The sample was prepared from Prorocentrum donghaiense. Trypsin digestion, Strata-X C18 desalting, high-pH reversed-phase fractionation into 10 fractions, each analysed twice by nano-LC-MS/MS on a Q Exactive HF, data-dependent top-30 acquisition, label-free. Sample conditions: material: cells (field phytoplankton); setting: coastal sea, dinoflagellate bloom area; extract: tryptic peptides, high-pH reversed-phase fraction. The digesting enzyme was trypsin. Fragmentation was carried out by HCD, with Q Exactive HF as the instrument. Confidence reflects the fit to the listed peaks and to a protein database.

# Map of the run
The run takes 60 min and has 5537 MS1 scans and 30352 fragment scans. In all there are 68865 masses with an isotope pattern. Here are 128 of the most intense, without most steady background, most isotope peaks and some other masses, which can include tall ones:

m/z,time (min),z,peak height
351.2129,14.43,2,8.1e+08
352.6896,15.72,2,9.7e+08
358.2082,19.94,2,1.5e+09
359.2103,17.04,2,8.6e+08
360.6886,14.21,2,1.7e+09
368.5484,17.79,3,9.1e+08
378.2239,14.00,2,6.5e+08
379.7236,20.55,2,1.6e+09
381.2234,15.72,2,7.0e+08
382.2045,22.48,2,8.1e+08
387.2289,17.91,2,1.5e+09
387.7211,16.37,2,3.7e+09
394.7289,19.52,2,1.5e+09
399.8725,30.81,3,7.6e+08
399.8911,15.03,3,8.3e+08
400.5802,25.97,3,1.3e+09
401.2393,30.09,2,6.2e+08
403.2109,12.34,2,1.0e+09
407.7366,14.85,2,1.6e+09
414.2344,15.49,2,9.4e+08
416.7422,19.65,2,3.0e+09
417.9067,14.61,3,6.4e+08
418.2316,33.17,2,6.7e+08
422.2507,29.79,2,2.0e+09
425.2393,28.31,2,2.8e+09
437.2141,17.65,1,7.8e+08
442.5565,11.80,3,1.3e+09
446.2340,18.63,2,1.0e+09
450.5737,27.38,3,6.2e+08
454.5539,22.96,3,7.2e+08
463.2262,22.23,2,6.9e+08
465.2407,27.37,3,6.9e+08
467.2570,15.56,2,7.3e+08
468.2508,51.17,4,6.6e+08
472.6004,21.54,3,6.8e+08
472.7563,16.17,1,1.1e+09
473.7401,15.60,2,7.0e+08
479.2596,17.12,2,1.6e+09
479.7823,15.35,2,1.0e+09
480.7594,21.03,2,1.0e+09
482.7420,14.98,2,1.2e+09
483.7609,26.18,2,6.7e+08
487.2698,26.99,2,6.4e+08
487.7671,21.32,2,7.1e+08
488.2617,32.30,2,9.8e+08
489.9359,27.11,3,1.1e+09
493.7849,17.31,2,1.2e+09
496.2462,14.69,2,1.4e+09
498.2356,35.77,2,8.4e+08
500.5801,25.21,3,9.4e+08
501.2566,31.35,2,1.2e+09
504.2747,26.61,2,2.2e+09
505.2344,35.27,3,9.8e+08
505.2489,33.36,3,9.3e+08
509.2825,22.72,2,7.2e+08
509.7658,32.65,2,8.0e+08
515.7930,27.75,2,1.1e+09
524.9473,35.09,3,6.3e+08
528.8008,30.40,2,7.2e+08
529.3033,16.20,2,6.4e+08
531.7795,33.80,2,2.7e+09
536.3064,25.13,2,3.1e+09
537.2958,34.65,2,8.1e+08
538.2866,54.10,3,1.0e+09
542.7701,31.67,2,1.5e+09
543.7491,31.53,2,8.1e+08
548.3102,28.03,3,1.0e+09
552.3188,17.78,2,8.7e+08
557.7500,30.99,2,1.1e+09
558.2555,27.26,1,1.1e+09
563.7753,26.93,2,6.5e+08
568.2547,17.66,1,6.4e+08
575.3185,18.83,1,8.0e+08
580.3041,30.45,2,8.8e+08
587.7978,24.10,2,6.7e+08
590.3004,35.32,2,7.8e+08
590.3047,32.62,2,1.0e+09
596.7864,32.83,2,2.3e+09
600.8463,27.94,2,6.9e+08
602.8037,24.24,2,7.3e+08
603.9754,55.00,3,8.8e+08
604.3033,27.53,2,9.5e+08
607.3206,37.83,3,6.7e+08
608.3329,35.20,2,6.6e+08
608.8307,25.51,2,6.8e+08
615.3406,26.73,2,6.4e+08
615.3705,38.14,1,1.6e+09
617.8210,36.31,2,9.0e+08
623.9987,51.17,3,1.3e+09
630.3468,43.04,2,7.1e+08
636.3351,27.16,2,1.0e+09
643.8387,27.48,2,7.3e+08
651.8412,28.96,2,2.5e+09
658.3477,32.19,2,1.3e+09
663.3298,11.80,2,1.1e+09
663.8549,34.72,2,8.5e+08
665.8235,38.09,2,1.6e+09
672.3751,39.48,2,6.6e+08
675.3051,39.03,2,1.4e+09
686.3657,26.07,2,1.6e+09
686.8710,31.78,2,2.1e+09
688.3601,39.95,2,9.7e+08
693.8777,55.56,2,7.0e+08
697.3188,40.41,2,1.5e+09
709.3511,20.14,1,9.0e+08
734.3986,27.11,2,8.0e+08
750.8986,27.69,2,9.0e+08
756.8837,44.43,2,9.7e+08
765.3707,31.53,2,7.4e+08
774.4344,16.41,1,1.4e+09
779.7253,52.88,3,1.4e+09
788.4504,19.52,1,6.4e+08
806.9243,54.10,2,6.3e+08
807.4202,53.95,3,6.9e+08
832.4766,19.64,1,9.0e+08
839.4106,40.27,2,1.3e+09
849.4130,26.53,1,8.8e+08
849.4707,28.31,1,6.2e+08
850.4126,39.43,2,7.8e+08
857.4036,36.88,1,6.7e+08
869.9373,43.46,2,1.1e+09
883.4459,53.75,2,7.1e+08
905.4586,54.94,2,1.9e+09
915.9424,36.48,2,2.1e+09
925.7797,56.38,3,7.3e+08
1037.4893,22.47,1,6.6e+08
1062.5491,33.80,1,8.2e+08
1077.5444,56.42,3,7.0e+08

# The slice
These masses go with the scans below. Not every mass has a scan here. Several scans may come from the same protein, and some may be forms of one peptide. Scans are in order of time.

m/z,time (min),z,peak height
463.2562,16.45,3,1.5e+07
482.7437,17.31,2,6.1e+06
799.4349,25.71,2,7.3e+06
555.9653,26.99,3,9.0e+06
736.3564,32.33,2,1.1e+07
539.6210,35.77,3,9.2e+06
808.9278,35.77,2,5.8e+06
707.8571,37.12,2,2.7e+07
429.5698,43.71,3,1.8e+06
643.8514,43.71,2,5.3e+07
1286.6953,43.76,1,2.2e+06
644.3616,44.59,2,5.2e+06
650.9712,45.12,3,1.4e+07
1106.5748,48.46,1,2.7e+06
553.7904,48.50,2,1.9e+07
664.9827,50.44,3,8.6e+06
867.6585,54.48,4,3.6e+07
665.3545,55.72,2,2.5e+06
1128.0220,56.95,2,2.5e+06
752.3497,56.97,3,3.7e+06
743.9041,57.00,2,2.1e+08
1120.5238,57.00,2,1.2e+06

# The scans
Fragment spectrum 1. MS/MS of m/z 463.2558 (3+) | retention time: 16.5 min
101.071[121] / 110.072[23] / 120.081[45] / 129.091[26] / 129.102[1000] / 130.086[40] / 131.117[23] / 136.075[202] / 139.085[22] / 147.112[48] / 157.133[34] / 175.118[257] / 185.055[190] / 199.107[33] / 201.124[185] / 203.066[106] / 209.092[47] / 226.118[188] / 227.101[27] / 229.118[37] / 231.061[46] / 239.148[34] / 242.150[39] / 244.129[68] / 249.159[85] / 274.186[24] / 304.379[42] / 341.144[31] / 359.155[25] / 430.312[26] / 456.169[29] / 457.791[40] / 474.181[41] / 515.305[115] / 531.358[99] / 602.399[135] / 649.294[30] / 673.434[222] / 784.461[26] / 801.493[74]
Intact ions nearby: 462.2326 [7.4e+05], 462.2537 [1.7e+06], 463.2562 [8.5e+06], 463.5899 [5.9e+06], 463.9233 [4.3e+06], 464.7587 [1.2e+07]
Top hit: DDKDLQAATK(+14.02)IR [probable, 85%] / something unlisted [outside chance, 15%]
Source protein: Uncharacterized protein (PCOR1329_LOCUS38386, A0ABN9TEM3, Prorocentrum cordatum)
Peak identities:
101.071[121] immonium Q / 110.072[23] n/a / 120.081[45] n/a / 129.091[26] n/a / 129.102[1000] n/a / 130.086[40] n/a / 131.117[23] n/a / 136.075[202] n/a / 139.085[22] n/a / 147.112[48] n/a / 157.133[34] n/a / 175.118[257] y1 / 185.055[190] n/a / 199.107[33] n/a / 201.124[185] n/a / 203.066[106] a2 / 209.092[47] n/a / 226.118[188] int AAT-H2O / 227.101[27] n/a / 229.118[37] n/a / 231.061[46] b2 / 239.148[34] n/a / 242.150[39] n/a / 244.129[68] int AAT / 249.159[85] n/a / 274.186[24] n/a / 304.379[42] n/a / 341.144[31] b3-H2O / 359.155[25] b3 / 430.312[26] y3 / 456.169[29] b4-H2O / 457.791[40] y8++ / 474.181[41] b4 / 515.305[115] y9++ / 531.358[99] y4 / 602.399[135] y5 / 649.294[30] n/a / 673.434[222] y6 / 784.461[26] y7-NH3 / 801.493[74] y7

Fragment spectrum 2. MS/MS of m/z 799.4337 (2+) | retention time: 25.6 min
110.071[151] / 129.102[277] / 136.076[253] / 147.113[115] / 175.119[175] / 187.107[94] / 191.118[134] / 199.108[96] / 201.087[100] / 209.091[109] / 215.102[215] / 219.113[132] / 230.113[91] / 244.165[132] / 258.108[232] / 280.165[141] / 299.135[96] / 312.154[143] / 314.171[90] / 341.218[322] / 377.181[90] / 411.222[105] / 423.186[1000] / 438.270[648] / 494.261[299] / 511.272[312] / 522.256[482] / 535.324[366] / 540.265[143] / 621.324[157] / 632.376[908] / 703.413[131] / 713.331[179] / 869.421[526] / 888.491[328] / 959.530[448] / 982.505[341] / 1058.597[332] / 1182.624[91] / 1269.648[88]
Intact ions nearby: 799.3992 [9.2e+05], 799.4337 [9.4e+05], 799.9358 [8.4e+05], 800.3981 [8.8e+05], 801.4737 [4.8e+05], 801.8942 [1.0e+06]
Top hit: EPVE(+14.02)AVAGQAPPPPPK [favoured, 75%] / something unlisted [outside chance, 25%]
Peak identities:
110.071[151] n/a / 129.102[277] y1-H2O / 136.076[253] n/a / 147.113[115] y1 / 175.119[175] n/a / 187.107[94] int E(+14.02)A-CO / 191.118[134] n/a / 199.108[96] a2 / 201.087[100] n/a / 209.091[109] b2-H2O / 215.102[215] int E(+14.02)A / 219.113[132] n/a / 230.113[91] n/a / 244.165[132] y2 / 258.108[232] n/a / 280.165[141] n/a / 299.135[96] n/a / 312.154[143] n/a / 314.171[90] int VE(+14.02)A / 341.218[322] y3 / 377.181[90] n/a / 411.222[105] int PVE(+14.02)A / 423.186[1000] n/a / 438.270[648] y4 / 494.261[299] n/a / 511.272[312] n/a / 522.256[482] b5-H2O / 535.324[366] y5 / 540.265[143] b5 / 621.324[157] b6-H2O / 632.376[908] y6 / 703.413[131] y7 / 713.331[179] n/a / 869.421[526] n/a / 888.491[328] y9 / 959.530[448] y10 / 982.505[341] n/a / 1058.597[332] y11 / 1182.624[91] n/a / 1269.648[88] n/a

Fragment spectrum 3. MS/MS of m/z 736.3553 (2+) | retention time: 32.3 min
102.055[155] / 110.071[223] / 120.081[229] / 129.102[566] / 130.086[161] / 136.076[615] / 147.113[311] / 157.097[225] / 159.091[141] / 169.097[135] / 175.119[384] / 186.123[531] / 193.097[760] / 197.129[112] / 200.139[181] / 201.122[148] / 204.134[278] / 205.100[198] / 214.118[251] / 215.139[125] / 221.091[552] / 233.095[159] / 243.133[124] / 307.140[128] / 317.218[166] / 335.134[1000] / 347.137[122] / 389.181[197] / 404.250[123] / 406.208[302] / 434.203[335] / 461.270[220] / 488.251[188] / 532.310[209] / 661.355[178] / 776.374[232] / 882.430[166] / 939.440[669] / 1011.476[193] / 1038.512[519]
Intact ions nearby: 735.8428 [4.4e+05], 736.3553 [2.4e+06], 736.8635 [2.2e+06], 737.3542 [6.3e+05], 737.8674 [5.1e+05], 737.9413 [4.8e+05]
Top hit: no peptide assigned

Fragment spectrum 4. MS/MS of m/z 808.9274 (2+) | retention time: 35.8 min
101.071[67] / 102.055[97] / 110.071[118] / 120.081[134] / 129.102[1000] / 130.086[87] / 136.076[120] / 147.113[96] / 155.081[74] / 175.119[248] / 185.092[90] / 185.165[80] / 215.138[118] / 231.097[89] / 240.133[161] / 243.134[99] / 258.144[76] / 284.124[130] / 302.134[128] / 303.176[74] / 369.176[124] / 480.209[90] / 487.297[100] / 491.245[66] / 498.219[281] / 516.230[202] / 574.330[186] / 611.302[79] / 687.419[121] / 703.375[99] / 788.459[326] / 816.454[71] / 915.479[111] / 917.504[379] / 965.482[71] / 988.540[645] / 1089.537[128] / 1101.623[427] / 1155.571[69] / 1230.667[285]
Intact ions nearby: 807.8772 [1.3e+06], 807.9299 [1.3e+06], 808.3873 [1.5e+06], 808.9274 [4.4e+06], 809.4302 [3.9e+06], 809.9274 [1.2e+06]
Top hit: EEKELAATIDTLQR [probable, 90%]
Source protein: Uncharacterized protein (PCOR1329_LOCUS38386, A0ABN9TEM3, Prorocentrum cordatum)
Peak identities:
101.071[67] immonium Q / 102.055[97] a1 / 110.071[118] n/a / 120.081[134] n/a / 129.102[1000] n/a / 130.086[87] n/a / 136.076[120] n/a / 147.113[96] n/a / 155.081[74] n/a / 175.119[248] y1 / 185.092[90] n/a / 185.165[80] n/a / 215.138[118] int TI / 231.097[89] a2 / 240.133[161] int EK-H2O / 243.134[99] int EL / 258.144[76] int EK / 284.124[130] n/a / 302.134[128] n/a / 303.176[74] y2 / 369.176[124] b3-H2O / 480.209[90] n/a / 487.297[100] n/a / 491.245[66] n/a / 498.219[281] b4-H2O / 516.230[202] b4 / 574.330[186] n/a / 611.302[79] b5-H2O / 687.419[121] n/a / 703.375[99] n/a / 788.459[326] n/a / 816.454[71] n/a / 915.479[111] n/a / 917.504[379] y8 / 965.482[71] n/a / 988.540[645] y9 / 1089.537[128] n/a / 1101.623[427] y10 / 1155.571[69] n/a / 1230.667[285] y11

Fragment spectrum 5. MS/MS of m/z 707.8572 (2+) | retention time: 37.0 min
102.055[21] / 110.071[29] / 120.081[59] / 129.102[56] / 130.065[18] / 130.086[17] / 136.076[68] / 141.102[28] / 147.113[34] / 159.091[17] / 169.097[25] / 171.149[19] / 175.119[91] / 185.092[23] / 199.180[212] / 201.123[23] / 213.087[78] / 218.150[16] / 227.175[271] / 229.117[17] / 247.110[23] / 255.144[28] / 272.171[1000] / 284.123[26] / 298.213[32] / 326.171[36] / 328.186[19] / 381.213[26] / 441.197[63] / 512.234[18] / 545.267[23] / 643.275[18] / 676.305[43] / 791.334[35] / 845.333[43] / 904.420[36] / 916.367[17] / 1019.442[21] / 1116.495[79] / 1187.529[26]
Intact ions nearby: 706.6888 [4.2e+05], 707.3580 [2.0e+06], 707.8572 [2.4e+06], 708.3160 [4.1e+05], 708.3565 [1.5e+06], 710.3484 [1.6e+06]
Top hit: LLAPDLDMASDPR as its M+1 isotope [secure, 99%]
Source protein: ABC1 atypical kinase-like domain-containing protein (PCOR1329_LOCUS33145, A0ABN9SW45, Prorocentrum cordatum)
Peak identities:
102.055[21] n/a / 110.071[29] n/a / 120.081[59] n/a / 129.102[56] n/a / 130.065[18] n/a / 130.086[17] n/a / 136.076[68] n/a / 141.102[28] int AP-CO / 147.113[34] n/a / 159.091[17] n/a / 169.097[25] int AP / 171.149[19] n/a / 175.119[91] y1 / 185.092[23] int PD-CO / 199.180[212] a2 / 201.123[23] int DL-CO / 213.087[78] int PD / 218.150[16] n/a / 227.175[271] b2 / 229.117[17] int DL / 247.110[23] n/a / 255.144[28] y2-NH3 / 272.171[1000] y2 / 284.123[26] int APD / 298.213[32] b3 / 326.171[36] int PDL / 328.186[19] n/a / 381.213[26] n/a / 441.197[63] int PDLD / 512.234[18] n/a / 545.267[23] y5 / 643.275[18] int PDLDMA / 676.305[43] y6 / 791.334[35] y7 / 845.333[43] n/a / 904.420[36] y8 / 916.367[17] n/a / 1019.442[21] y9 / 1116.495[79] y10 / 1187.529[26] y11

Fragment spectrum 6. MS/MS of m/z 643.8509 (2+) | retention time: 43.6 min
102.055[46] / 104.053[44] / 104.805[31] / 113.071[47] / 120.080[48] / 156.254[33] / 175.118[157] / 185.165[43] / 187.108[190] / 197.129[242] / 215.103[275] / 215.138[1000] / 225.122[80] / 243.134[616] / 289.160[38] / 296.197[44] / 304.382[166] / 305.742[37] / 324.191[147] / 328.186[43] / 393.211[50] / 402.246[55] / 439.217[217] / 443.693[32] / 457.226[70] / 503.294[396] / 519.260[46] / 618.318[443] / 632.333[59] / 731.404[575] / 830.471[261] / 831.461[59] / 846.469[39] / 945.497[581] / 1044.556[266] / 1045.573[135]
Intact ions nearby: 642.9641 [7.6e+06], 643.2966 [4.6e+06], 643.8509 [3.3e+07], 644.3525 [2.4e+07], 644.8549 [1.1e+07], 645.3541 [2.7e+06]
Top hit: ELVDVIDTLNR [secure, 99%]
Source protein: Uncharacterized protein (PCOR1329_LOCUS31352, A0ABN9SPE9, Prorocentrum cordatum)
Peak identities:
102.055[46] a1 / 104.053[44] n/a / 104.805[31] n/a / 113.071[47] n/a / 120.080[48] n/a / 156.254[33] n/a / 175.118[157] y1 / 185.165[43] n/a / 187.108[190] int VD-CO / 197.129[242] n/a / 215.103[275] int VD / 215.138[1000] a2 / 225.122[80] b2-H2O / 243.134[616] b2 / 289.160[38] y2 / 296.197[44] n/a / 304.382[166] n/a / 305.742[37] n/a / 324.191[147] b3-H2O / 328.186[43] int LVD / 393.211[50] n/a / 402.246[55] y3 / 439.217[217] b4-H2O / 443.693[32] n/a / 457.226[70] b4 / 503.294[396] y4 / 519.260[46] n/a / 618.318[443] y5 / 632.333[59] n/a / 731.404[575] y6 / 830.471[261] y7 / 831.461[59] n/a / 846.469[39] n/a / 945.497[581] y8 / 1044.556[266] y9 / 1045.573[135] n/a

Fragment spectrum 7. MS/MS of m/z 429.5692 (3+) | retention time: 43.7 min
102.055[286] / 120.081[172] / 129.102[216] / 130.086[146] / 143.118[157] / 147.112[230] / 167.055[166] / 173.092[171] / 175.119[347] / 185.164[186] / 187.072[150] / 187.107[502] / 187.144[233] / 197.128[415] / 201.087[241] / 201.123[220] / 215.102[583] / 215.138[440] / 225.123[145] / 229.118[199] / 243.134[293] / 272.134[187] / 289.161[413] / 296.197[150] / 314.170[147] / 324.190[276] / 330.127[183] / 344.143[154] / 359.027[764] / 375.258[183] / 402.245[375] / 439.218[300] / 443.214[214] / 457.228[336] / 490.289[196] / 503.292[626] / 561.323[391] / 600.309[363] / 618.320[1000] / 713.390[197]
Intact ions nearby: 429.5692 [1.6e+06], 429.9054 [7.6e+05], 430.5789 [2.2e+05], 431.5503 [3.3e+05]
Same neutral mass as scan 6, at another charge and at about the same time. The peaks in common include scan 6's b2, b4, y1, y2, y3, y4 and y5.
Top hit: ELVDVIDTLNR [secure, 99%]
Source protein: Uncharacterized protein (PCOR1329_LOCUS31352, A0ABN9SPE9, Prorocentrum cordatum)
Peak identities:
102.055[286] a1 / 120.081[172] n/a / 129.102[216] n/a / 130.086[146] n/a / 143.118[157] n/a / 147.112[230] n/a / 167.055[166] n/a / 173.092[171] n/a / 175.119[347] y1 / 185.164[186] n/a / 187.072[150] n/a / 187.107[502] int VD-CO / 187.144[233] n/a / 197.128[415] n/a / 201.087[241] n/a / 201.123[220] int ID-CO / 215.102[583] int VD / 215.138[440] a2 / 225.123[145] b2-H2O / 229.118[199] int ID / 243.134[293] b2 / 272.134[187] y2-NH3 / 289.161[413] y2 / 296.197[150] n/a / 314.170[147] int VDV / 324.190[276] b3-H2O / 330.127[183] n/a / 344.143[154] n/a / 359.027[764] n/a / 375.258[183] n/a / 402.245[375] y3 / 439.218[300] b4-H2O / 443.214[214] int DVID / 457.228[336] b4 / 490.289[196] n/a / 503.292[626] y4 / 561.323[391] n/a / 600.309[363] y5-H2O / 618.320[1000] y5 / 713.390[197] y6-H2O

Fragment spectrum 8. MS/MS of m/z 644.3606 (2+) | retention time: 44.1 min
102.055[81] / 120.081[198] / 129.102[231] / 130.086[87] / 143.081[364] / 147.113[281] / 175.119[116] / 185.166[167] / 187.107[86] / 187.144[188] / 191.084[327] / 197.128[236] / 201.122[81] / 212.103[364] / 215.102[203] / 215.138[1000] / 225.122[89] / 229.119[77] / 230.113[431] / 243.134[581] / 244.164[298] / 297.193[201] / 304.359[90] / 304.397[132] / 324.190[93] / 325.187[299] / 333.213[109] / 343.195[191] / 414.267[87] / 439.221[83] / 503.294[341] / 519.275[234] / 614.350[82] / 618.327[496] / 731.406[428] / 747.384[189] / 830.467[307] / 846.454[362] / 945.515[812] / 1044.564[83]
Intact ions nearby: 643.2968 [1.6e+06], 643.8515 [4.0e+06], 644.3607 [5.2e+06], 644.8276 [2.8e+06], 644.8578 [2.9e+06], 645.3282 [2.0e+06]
Top hit: ELVDVIDTLNR as its M+1 isotope [probable, 90%]
Source protein: Uncharacterized protein (PCOR1329_LOCUS31352, A0ABN9SPE9, Prorocentrum cordatum)
Peak identities:
102.055[81] a1 / 120.081[198] n/a / 129.102[231] n/a / 130.086[87] n/a / 143.081[364] n/a / 147.113[281] n/a / 175.119[116] y1 / 185.166[167] n/a / 187.107[86] int VD-CO / 187.144[188] n/a / 191.084[327] n/a / 197.128[236] n/a / 201.122[81] int ID-CO / 212.103[364] n/a / 215.102[203] int VD / 215.138[1000] a2 / 225.122[89] b2-H2O / 229.119[77] int ID / 230.113[431] n/a / 243.134[581] b2 / 244.164[298] n/a / 297.193[201] n/a / 304.359[90] n/a / 304.397[132] n/a / 324.190[93] b3-H2O / 325.187[299] n/a / 333.213[109] n/a / 343.195[191] n/a / 414.267[87] n/a / 439.221[83] b4-H2O / 503.294[341] y4 / 519.275[234] n/a / 614.350[82] n/a / 618.327[496] y5 / 731.406[428] y6 / 747.384[189] n/a / 830.467[307] y7 / 846.454[362] n/a / 945.515[812] y8 / 1044.564[83] y9

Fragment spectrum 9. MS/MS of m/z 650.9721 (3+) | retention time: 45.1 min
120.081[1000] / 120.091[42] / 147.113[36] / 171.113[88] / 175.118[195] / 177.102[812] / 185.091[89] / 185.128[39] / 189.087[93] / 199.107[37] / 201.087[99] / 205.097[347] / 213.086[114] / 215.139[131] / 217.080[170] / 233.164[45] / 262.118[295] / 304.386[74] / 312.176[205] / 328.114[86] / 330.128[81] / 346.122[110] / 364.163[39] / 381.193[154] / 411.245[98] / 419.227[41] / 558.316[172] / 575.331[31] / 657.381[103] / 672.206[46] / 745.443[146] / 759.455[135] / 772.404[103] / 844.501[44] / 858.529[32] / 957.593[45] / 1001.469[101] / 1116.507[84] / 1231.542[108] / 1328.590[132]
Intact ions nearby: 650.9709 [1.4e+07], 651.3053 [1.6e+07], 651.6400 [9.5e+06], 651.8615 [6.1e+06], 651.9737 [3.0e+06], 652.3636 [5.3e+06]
Top hit: GFGFITPDDGGDDVFVHR [secure, 99%]
Source protein: CSD domain-containing protein (PCOR1329_LOCUS19197, A0ABN9WJX9, Prorocentrum cordatum)
Peak identities:
120.081[1000] immonium F / 120.091[42] n/a / 147.113[36] n/a / 171.113[88] int TP-CO / 175.118[195] y1 / 177.102[812] a2 / 185.091[89] int PD-CO / 185.128[39] n/a / 189.087[93] n/a / 199.107[37] int TP / 201.087[99] n/a / 205.097[347] b2 / 213.086[114] int PD / 215.139[131] int IT / 217.080[170] n/a / 233.164[45] n/a / 262.118[295] b3 / 304.386[74] n/a / 312.176[205] y2 / 328.114[86] int PDD / 330.128[81] int DDV / 346.122[110] n/a / 364.163[39] n/a / 381.193[154] n/a / 411.245[98] y3 / 419.227[41] int GFIT / 558.316[172] y4 / 575.331[31] n/a / 657.381[103] y5 / 672.206[46] n/a / 745.443[146] n/a / 759.455[135] n/a / 772.404[103] y6 / 844.501[44] n/a / 858.529[32] n/a / 957.593[45] n/a / 1001.469[101] y9 / 1116.507[84] y10 / 1231.542[108] y11 / 1328.590[132] y12

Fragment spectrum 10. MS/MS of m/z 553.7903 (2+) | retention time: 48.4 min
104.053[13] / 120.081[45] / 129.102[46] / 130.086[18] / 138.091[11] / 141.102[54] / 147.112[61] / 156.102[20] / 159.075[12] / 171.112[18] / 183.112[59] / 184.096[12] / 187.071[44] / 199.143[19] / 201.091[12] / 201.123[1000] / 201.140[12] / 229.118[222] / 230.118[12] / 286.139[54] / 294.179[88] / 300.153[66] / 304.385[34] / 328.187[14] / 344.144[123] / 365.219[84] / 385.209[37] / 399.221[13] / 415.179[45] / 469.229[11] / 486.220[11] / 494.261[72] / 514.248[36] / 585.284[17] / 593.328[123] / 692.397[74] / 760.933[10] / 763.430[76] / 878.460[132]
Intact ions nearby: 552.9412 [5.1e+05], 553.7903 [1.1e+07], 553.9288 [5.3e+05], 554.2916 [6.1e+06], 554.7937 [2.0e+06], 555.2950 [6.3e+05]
Top hit: DLDAVVEAFK [secure, 99%]
Source protein: 3-beta hydroxysteroid dehydrogenase/isomerase domain-containing protein (PCOR1329_LOCUS44452, A0ABN9U2C4, Prorocentrum cordatum)
Peak identities:
104.053[13] n/a / 120.081[45] immonium F / 129.102[46] y1-H2O / 130.086[18] y1-NH3 / 138.091[11] n/a / 141.102[54] n/a / 147.112[61] y1 / 156.102[20] n/a / 159.075[12] int DA-CO / 171.112[18] int AV / 183.112[59] n/a / 184.096[12] n/a / 187.071[44] int DA / 199.143[19] int VV / 201.091[12] n/a / 201.123[1000] a2 / 201.140[12] n/a / 229.118[222] b2 / 230.118[12] n/a / 286.139[54] int DAV / 294.179[88] y2 / 300.153[66] int LDA / 304.385[34] n/a / 328.187[14] int VVE / 344.144[123] b3 / 365.219[84] y3 / 385.209[37] int DAVV / 399.221[13] int LDAV / 415.179[45] b4 / 469.229[11] n/a / 486.220[11] n/a / 494.261[72] y4 / 514.248[36] b5 / 585.284[17] n/a / 593.328[123] y5 / 692.397[74] y6 / 760.933[10] n/a / 763.430[76] y7 / 878.460[132] y8

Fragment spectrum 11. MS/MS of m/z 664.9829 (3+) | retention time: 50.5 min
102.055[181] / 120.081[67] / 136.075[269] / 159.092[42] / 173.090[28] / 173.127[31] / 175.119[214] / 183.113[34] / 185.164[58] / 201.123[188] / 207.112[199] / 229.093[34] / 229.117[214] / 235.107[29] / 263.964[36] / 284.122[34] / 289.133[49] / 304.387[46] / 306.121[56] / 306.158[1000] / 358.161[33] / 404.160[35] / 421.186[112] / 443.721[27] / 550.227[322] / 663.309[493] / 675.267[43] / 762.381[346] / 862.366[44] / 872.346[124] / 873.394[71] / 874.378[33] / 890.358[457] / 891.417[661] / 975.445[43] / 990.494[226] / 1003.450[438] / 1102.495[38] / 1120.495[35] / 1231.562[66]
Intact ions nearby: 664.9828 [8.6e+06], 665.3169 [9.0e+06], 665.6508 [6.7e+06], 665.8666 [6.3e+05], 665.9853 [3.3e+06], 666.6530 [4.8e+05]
Top hit: AYE(+14.02)SHSSNIVEVLEDMR [favoured, 65%] / something unlisted [outside chance, 35%]
Source protein: Tubulin-specific chaperone A (PCOR1329_LOCUS49731, A0ABN9ULY6, Prorocentrum cordatum), if the peptide is right
Peak identities:
102.055[181] immonium E / 120.081[67] n/a / 136.075[269] immonium Y / 159.092[42] n/a / 173.090[28] n/a / 173.127[31] n/a / 175.119[214] y1 / 183.113[34] n/a / 185.164[58] n/a / 201.123[188] int VE-CO / 207.112[199] a2 / 229.093[34] n/a / 229.117[214] int VE / 235.107[29] b2 / 263.964[36] n/a / 284.122[34] n/a / 289.133[49] y2-NH3 / 304.387[46] n/a / 306.121[56] n/a / 306.158[1000] y2 / 358.161[33] int LED / 404.160[35] y3-NH3 / 421.186[112] y3 / 443.721[27] n/a / 550.227[322] y4 / 663.309[493] y5 / 675.267[43] n/a / 762.381[346] y6 / 862.366[44] a8 / 872.346[124] b8-H2O / 873.394[71] n/a / 874.378[33] n/a / 890.358[457] b8 / 891.417[661] y7 / 975.445[43] a9 / 990.494[226] y8 / 1003.450[438] b9 / 1102.495[38] b10 / 1120.495[35] n/a / 1231.562[66] b11

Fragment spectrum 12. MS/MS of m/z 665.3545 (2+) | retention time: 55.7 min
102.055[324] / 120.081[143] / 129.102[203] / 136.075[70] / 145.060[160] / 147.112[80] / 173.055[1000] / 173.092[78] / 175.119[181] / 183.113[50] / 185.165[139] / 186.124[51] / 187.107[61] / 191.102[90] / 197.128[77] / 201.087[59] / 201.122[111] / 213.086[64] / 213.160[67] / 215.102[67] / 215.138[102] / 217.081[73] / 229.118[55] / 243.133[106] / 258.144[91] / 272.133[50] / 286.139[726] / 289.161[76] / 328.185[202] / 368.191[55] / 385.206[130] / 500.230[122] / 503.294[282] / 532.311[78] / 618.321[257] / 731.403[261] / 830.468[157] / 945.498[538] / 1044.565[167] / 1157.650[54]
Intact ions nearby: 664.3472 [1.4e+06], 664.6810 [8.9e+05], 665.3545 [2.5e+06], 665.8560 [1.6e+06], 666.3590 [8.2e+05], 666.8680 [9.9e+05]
Against scan 6, the neutral mass is about 43.01 Da heavier. The peaks in common include scan 6's y1, y2, y4, y5, y6, y7, y8 and y9. Shifted by that mass: that scan's b2 to 286.139, b4 to 500.230.
Top hit: (+43.01)-ELVDVIDTLNR [probable, 90%]
Source protein: Uncharacterized protein (PCOR1329_LOCUS31352, A0ABN9SPE9, Prorocentrum cordatum)
Peak identities:
102.055[324] immonium E / 120.081[143] n/a / 129.102[203] n/a / 136.075[70] n/a / 145.060[160] a1 / 147.112[80] n/a / 173.055[1000] b1 / 173.092[78] n/a / 175.119[181] y1 / 183.113[50] n/a / 185.165[139] int LV-CO / 186.124[51] n/a / 187.107[61] int VD-CO / 191.102[90] n/a / 197.128[77] int TL-H2O / 201.087[59] n/a / 201.122[111] int ID-CO / 213.086[64] n/a / 213.160[67] int LV / 215.102[67] int VD / 215.138[102] int TL / 217.081[73] int DT / 229.118[55] int ID / 243.133[106] n/a / 258.144[91] a2 / 272.133[50] y2-NH3 / 286.139[726] b2 / 289.161[76] y2 / 328.185[202] int LVD / 368.191[55] n/a / 385.206[130] b3 / 500.230[122] b4 / 503.294[282] y4 / 532.311[78] n/a / 618.321[257] y5 / 731.403[261] y6 / 830.468[157] y7 / 945.498[538] y8 / 1044.565[167] y9 / 1157.650[54] y10

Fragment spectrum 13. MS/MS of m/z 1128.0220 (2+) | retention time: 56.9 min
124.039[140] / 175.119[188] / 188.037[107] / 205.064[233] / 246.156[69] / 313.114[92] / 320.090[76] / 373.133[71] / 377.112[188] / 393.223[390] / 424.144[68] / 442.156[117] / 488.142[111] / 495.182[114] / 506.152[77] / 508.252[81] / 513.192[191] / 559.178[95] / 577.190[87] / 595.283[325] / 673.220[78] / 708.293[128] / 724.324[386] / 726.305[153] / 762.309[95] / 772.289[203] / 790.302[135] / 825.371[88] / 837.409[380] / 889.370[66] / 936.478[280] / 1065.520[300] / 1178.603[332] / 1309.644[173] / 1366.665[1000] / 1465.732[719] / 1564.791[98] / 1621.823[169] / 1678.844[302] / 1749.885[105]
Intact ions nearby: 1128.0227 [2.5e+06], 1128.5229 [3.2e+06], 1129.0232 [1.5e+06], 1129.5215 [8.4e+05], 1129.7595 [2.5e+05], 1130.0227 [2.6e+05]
Top hit: GM(+15.99)GDEAGGVVGMLEVIESDFAR [secure, 99%]
Source protein: Uncharacterized protein (PCOR1329_LOCUS41541, A0ABN9TS62, Prorocentrum cordatum)
Peak identities:
124.039[140] n/a / 175.119[188] y1 / 188.037[107] n/a / 205.064[233] b2 / 246.156[69] y2 / 313.114[92] b4-CH4SO / 320.090[76] int M(+15.99)GD / 373.133[71] int GDEA / 377.112[188] b4 / 393.223[390] y3 / 424.144[68] n/a / 442.156[117] b5-CH4SO / 488.142[111] b5-H2O / 495.182[114] n/a / 506.152[77] b5 / 508.252[81] y4 / 513.192[191] b6-CH4SO / 559.178[95] b6-H2O / 577.190[87] b6 / 595.283[325] y5 / 673.220[78] b8-H2O / 708.293[128] n/a / 724.324[386] y6 / 726.305[153] b9-CH4SO / 762.309[95] a9 / 772.289[203] b9-H2O / 790.302[135] b9 / 825.371[88] b10-CH4SO / 837.409[380] y7 / 889.370[66] b10 / 936.478[280] y8 / 1065.520[300] y9 / 1178.603[332] y10 / 1309.644[173] y11 / 1366.665[1000] y12 / 1465.732[719] y13 / 1564.791[98] y14 / 1621.823[169] y15 / 1678.844[302] y16 / 1749.885[105] y17

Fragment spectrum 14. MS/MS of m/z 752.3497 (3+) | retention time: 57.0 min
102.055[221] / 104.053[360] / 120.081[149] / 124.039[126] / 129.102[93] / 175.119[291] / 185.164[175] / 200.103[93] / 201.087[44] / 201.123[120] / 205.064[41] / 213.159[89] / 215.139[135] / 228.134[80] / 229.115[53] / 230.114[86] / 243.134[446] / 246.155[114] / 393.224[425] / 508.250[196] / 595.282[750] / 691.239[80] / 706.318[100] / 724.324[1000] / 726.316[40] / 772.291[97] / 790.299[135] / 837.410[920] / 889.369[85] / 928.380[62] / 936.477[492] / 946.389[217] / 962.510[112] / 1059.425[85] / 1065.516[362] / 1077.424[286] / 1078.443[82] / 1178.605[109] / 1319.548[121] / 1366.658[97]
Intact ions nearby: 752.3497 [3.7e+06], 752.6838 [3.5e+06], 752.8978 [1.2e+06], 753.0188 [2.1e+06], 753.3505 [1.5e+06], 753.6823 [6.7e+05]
The same neutral mass as scan 13, in a different charge state and at about the same time. Recurring here: that scan's y4, y5, y6, y7, y8, y9, y10 and y12.
Top hit: GM(+15.99)GDEAGGVVGMLEVIESDFAR [secure, 99%]
Source protein: Uncharacterized protein (PCOR1329_LOCUS41541, A0ABN9TS62, Prorocentrum cordatum)
Peak identities:
102.055[221] immonium E / 104.053[360] immonium M / 120.081[149] immonium F / 124.039[126] n/a / 129.102[93] n/a / 175.119[291] y1 / 185.164[175] int VI-CO / 200.103[93] n/a / 201.087[44] int EA / 201.123[120] n/a / 205.064[41] b2 / 213.159[89] int VI / 215.139[135] int LE-CO / 228.134[80] n/a / 229.115[53] n/a / 230.114[86] n/a / 243.134[446] int LE / 246.155[114] y2 / 393.224[425] y3 / 508.250[196] y4 / 595.282[750] y5 / 691.239[80] b8 / 706.318[100] y6-H2O / 724.324[1000] y6 / 726.316[40] n/a / 772.291[97] b9-H2O / 790.299[135] b9 / 837.410[920] y7 / 889.369[85] b10 / 928.380[62] b11-H2O / 936.477[492] y8 / 946.389[217] b11 / 962.510[112] n/a / 1059.425[85] b12-H2O / 1065.516[362] y9 / 1077.424[286] b12 / 1078.443[82] n/a / 1178.605[109] y10 / 1319.548[121] b14 / 1366.658[97] y12

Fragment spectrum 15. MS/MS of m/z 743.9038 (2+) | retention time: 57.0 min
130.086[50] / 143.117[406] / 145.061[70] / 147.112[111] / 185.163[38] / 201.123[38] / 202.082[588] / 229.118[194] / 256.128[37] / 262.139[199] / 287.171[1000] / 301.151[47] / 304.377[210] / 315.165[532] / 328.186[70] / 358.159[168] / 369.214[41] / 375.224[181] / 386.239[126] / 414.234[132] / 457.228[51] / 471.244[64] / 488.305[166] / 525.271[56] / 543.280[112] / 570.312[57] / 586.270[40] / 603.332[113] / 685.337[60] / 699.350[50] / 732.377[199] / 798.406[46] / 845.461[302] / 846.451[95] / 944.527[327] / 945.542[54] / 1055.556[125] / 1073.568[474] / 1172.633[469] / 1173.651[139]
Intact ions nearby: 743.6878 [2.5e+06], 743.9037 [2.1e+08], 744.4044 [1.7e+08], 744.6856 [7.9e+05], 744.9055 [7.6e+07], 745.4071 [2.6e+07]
Top hit: no reliable match

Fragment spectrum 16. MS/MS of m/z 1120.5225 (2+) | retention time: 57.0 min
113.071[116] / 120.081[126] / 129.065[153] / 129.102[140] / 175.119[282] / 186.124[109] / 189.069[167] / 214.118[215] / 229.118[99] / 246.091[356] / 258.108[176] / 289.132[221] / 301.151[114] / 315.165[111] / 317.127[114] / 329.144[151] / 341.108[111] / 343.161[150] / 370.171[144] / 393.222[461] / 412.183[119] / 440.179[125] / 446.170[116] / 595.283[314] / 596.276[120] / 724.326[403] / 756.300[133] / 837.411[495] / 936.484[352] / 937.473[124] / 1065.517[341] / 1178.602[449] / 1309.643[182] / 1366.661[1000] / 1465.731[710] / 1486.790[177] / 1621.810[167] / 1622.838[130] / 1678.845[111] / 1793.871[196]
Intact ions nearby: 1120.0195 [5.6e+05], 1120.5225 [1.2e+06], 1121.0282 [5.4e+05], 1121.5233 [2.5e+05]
Top hit: GMGDEAGGVVGMLEVIESDFAR as its M+1 isotope [secure, 99%]
Source protein: Uncharacterized protein (PCOR1329_LOCUS41541, A0ABN9TS62, Prorocentrum cordatum)
Peak identities:
113.071[116] n/a / 120.081[126] immonium F / 129.065[153] int AG / 129.102[140] n/a / 175.119[282] y1 / 186.124[109] n/a / 189.069[167] b2 / 214.118[215] int GGV / 229.118[99] int EV / 246.091[356] b3 / 258.108[176] int EAG / 289.132[221] n/a / 301.151[114] n/a / 315.165[111] n/a / 317.127[114] n/a / 329.144[151] n/a / 341.108[111] n/a / 343.161[150] n/a / 370.171[144] n/a / 393.222[461] y3 / 412.183[119] n/a / 440.179[125] n/a / 446.170[116] n/a / 595.283[314] y5 / 596.276[120] n/a / 724.326[403] y6 / 756.300[133] b9-H2O / 837.411[495] y7 / 936.484[352] y8 / 937.473[124] n/a / 1065.517[341] y9 / 1178.602[449] y10 / 1309.643[182] y11 / 1366.661[1000] y12 / 1465.731[710] y13 / 1486.790[177] n/a / 1621.810[167] y15 / 1622.838[130] n/a / 1678.845[111] y16 / 1793.871[196] n/a

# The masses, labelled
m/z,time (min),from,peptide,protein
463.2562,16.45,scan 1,DDKDLQAATK(+14.02)IR,Uncharacterized protein (A0ABN9TEM3)
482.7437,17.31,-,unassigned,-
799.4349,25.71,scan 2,EPVE(+14.02)AVAGQAPPPPPK (uncertain),-
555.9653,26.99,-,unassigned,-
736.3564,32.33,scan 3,unassigned,-
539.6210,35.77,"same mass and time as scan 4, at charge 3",EEKELAATIDTLQR,Uncharacterized protein (A0ABN9TEM3)
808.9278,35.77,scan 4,EEKELAATIDTLQR,Uncharacterized protein (A0ABN9TEM3)
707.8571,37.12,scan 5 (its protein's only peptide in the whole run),LLAPDLDMASDPR as its M+1 isotope,ABC1 atypical kinase-like domain-containing protein (A0ABN9SW45) (rests on one peptide)
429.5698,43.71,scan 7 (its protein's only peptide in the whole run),ELVDVIDTLNR,Uncharacterized protein (A0ABN9SPE9) (rests on one peptide)
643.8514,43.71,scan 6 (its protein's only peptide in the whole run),ELVDVIDTLNR,Uncharacterized protein (A0ABN9SPE9) (rests on one peptide)
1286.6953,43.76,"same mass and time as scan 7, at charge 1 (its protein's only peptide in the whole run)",ELVDVIDTLNR,Uncharacterized protein (A0ABN9SPE9) (rests on one peptide)
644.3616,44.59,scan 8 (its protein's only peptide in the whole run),ELVDVIDTLNR as its M+1 isotope,Uncharacterized protein (A0ABN9SPE9) (rests on one peptide)
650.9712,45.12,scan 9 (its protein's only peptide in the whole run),GFGFITPDDGGDDVFVHR,CSD domain-containing protein (A0ABN9WJX9) (rests on one peptide)
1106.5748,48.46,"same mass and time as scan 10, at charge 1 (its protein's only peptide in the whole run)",DLDAVVEAFK,3-beta hydroxysteroid dehydrogenase/isomerase domain-containing protein (A0ABN9U2C4) (rests on one peptide)
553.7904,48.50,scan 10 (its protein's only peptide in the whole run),DLDAVVEAFK,3-beta hydroxysteroid dehydrogenase/isomerase domain-containing protein (A0ABN9U2C4) (rests on one peptide)
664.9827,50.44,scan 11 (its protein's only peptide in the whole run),AYE(+14.02)SHSSNIVEVLEDMR (uncertain),"Tubulin-specific chaperone A (A0ABN9ULY6), if the peptide is right (rests on one peptide)"
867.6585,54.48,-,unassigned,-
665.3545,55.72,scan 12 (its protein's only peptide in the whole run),(+43.01)-ELVDVIDTLNR,Uncharacterized protein (A0ABN9SPE9) (rests on one peptide)
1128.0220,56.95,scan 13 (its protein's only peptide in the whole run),GM(+15.99)GDEAGGVVGMLEVIESDFAR,Uncharacterized protein (A0ABN9TS62) (rests on one peptide)
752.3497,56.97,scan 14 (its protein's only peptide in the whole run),GM(+15.99)GDEAGGVVGMLEVIESDFAR,Uncharacterized protein (A0ABN9TS62) (rests on one peptide)
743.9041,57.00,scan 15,unassigned,-
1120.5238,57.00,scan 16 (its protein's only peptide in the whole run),GMGDEAGGVVGMLEVIESDFAR as its M+1 isotope,Uncharacterized protein (A0ABN9TS62) (rests on one peptide)

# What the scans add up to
- Scans 1 and 4: 2 peptides of Uncharacterized protein (PCOR1329_LOCUS38386, A0ABN9TEM3, Prorocentrum cordatum). These scans cover residues 79-90 and 100-113 of its 270 residues.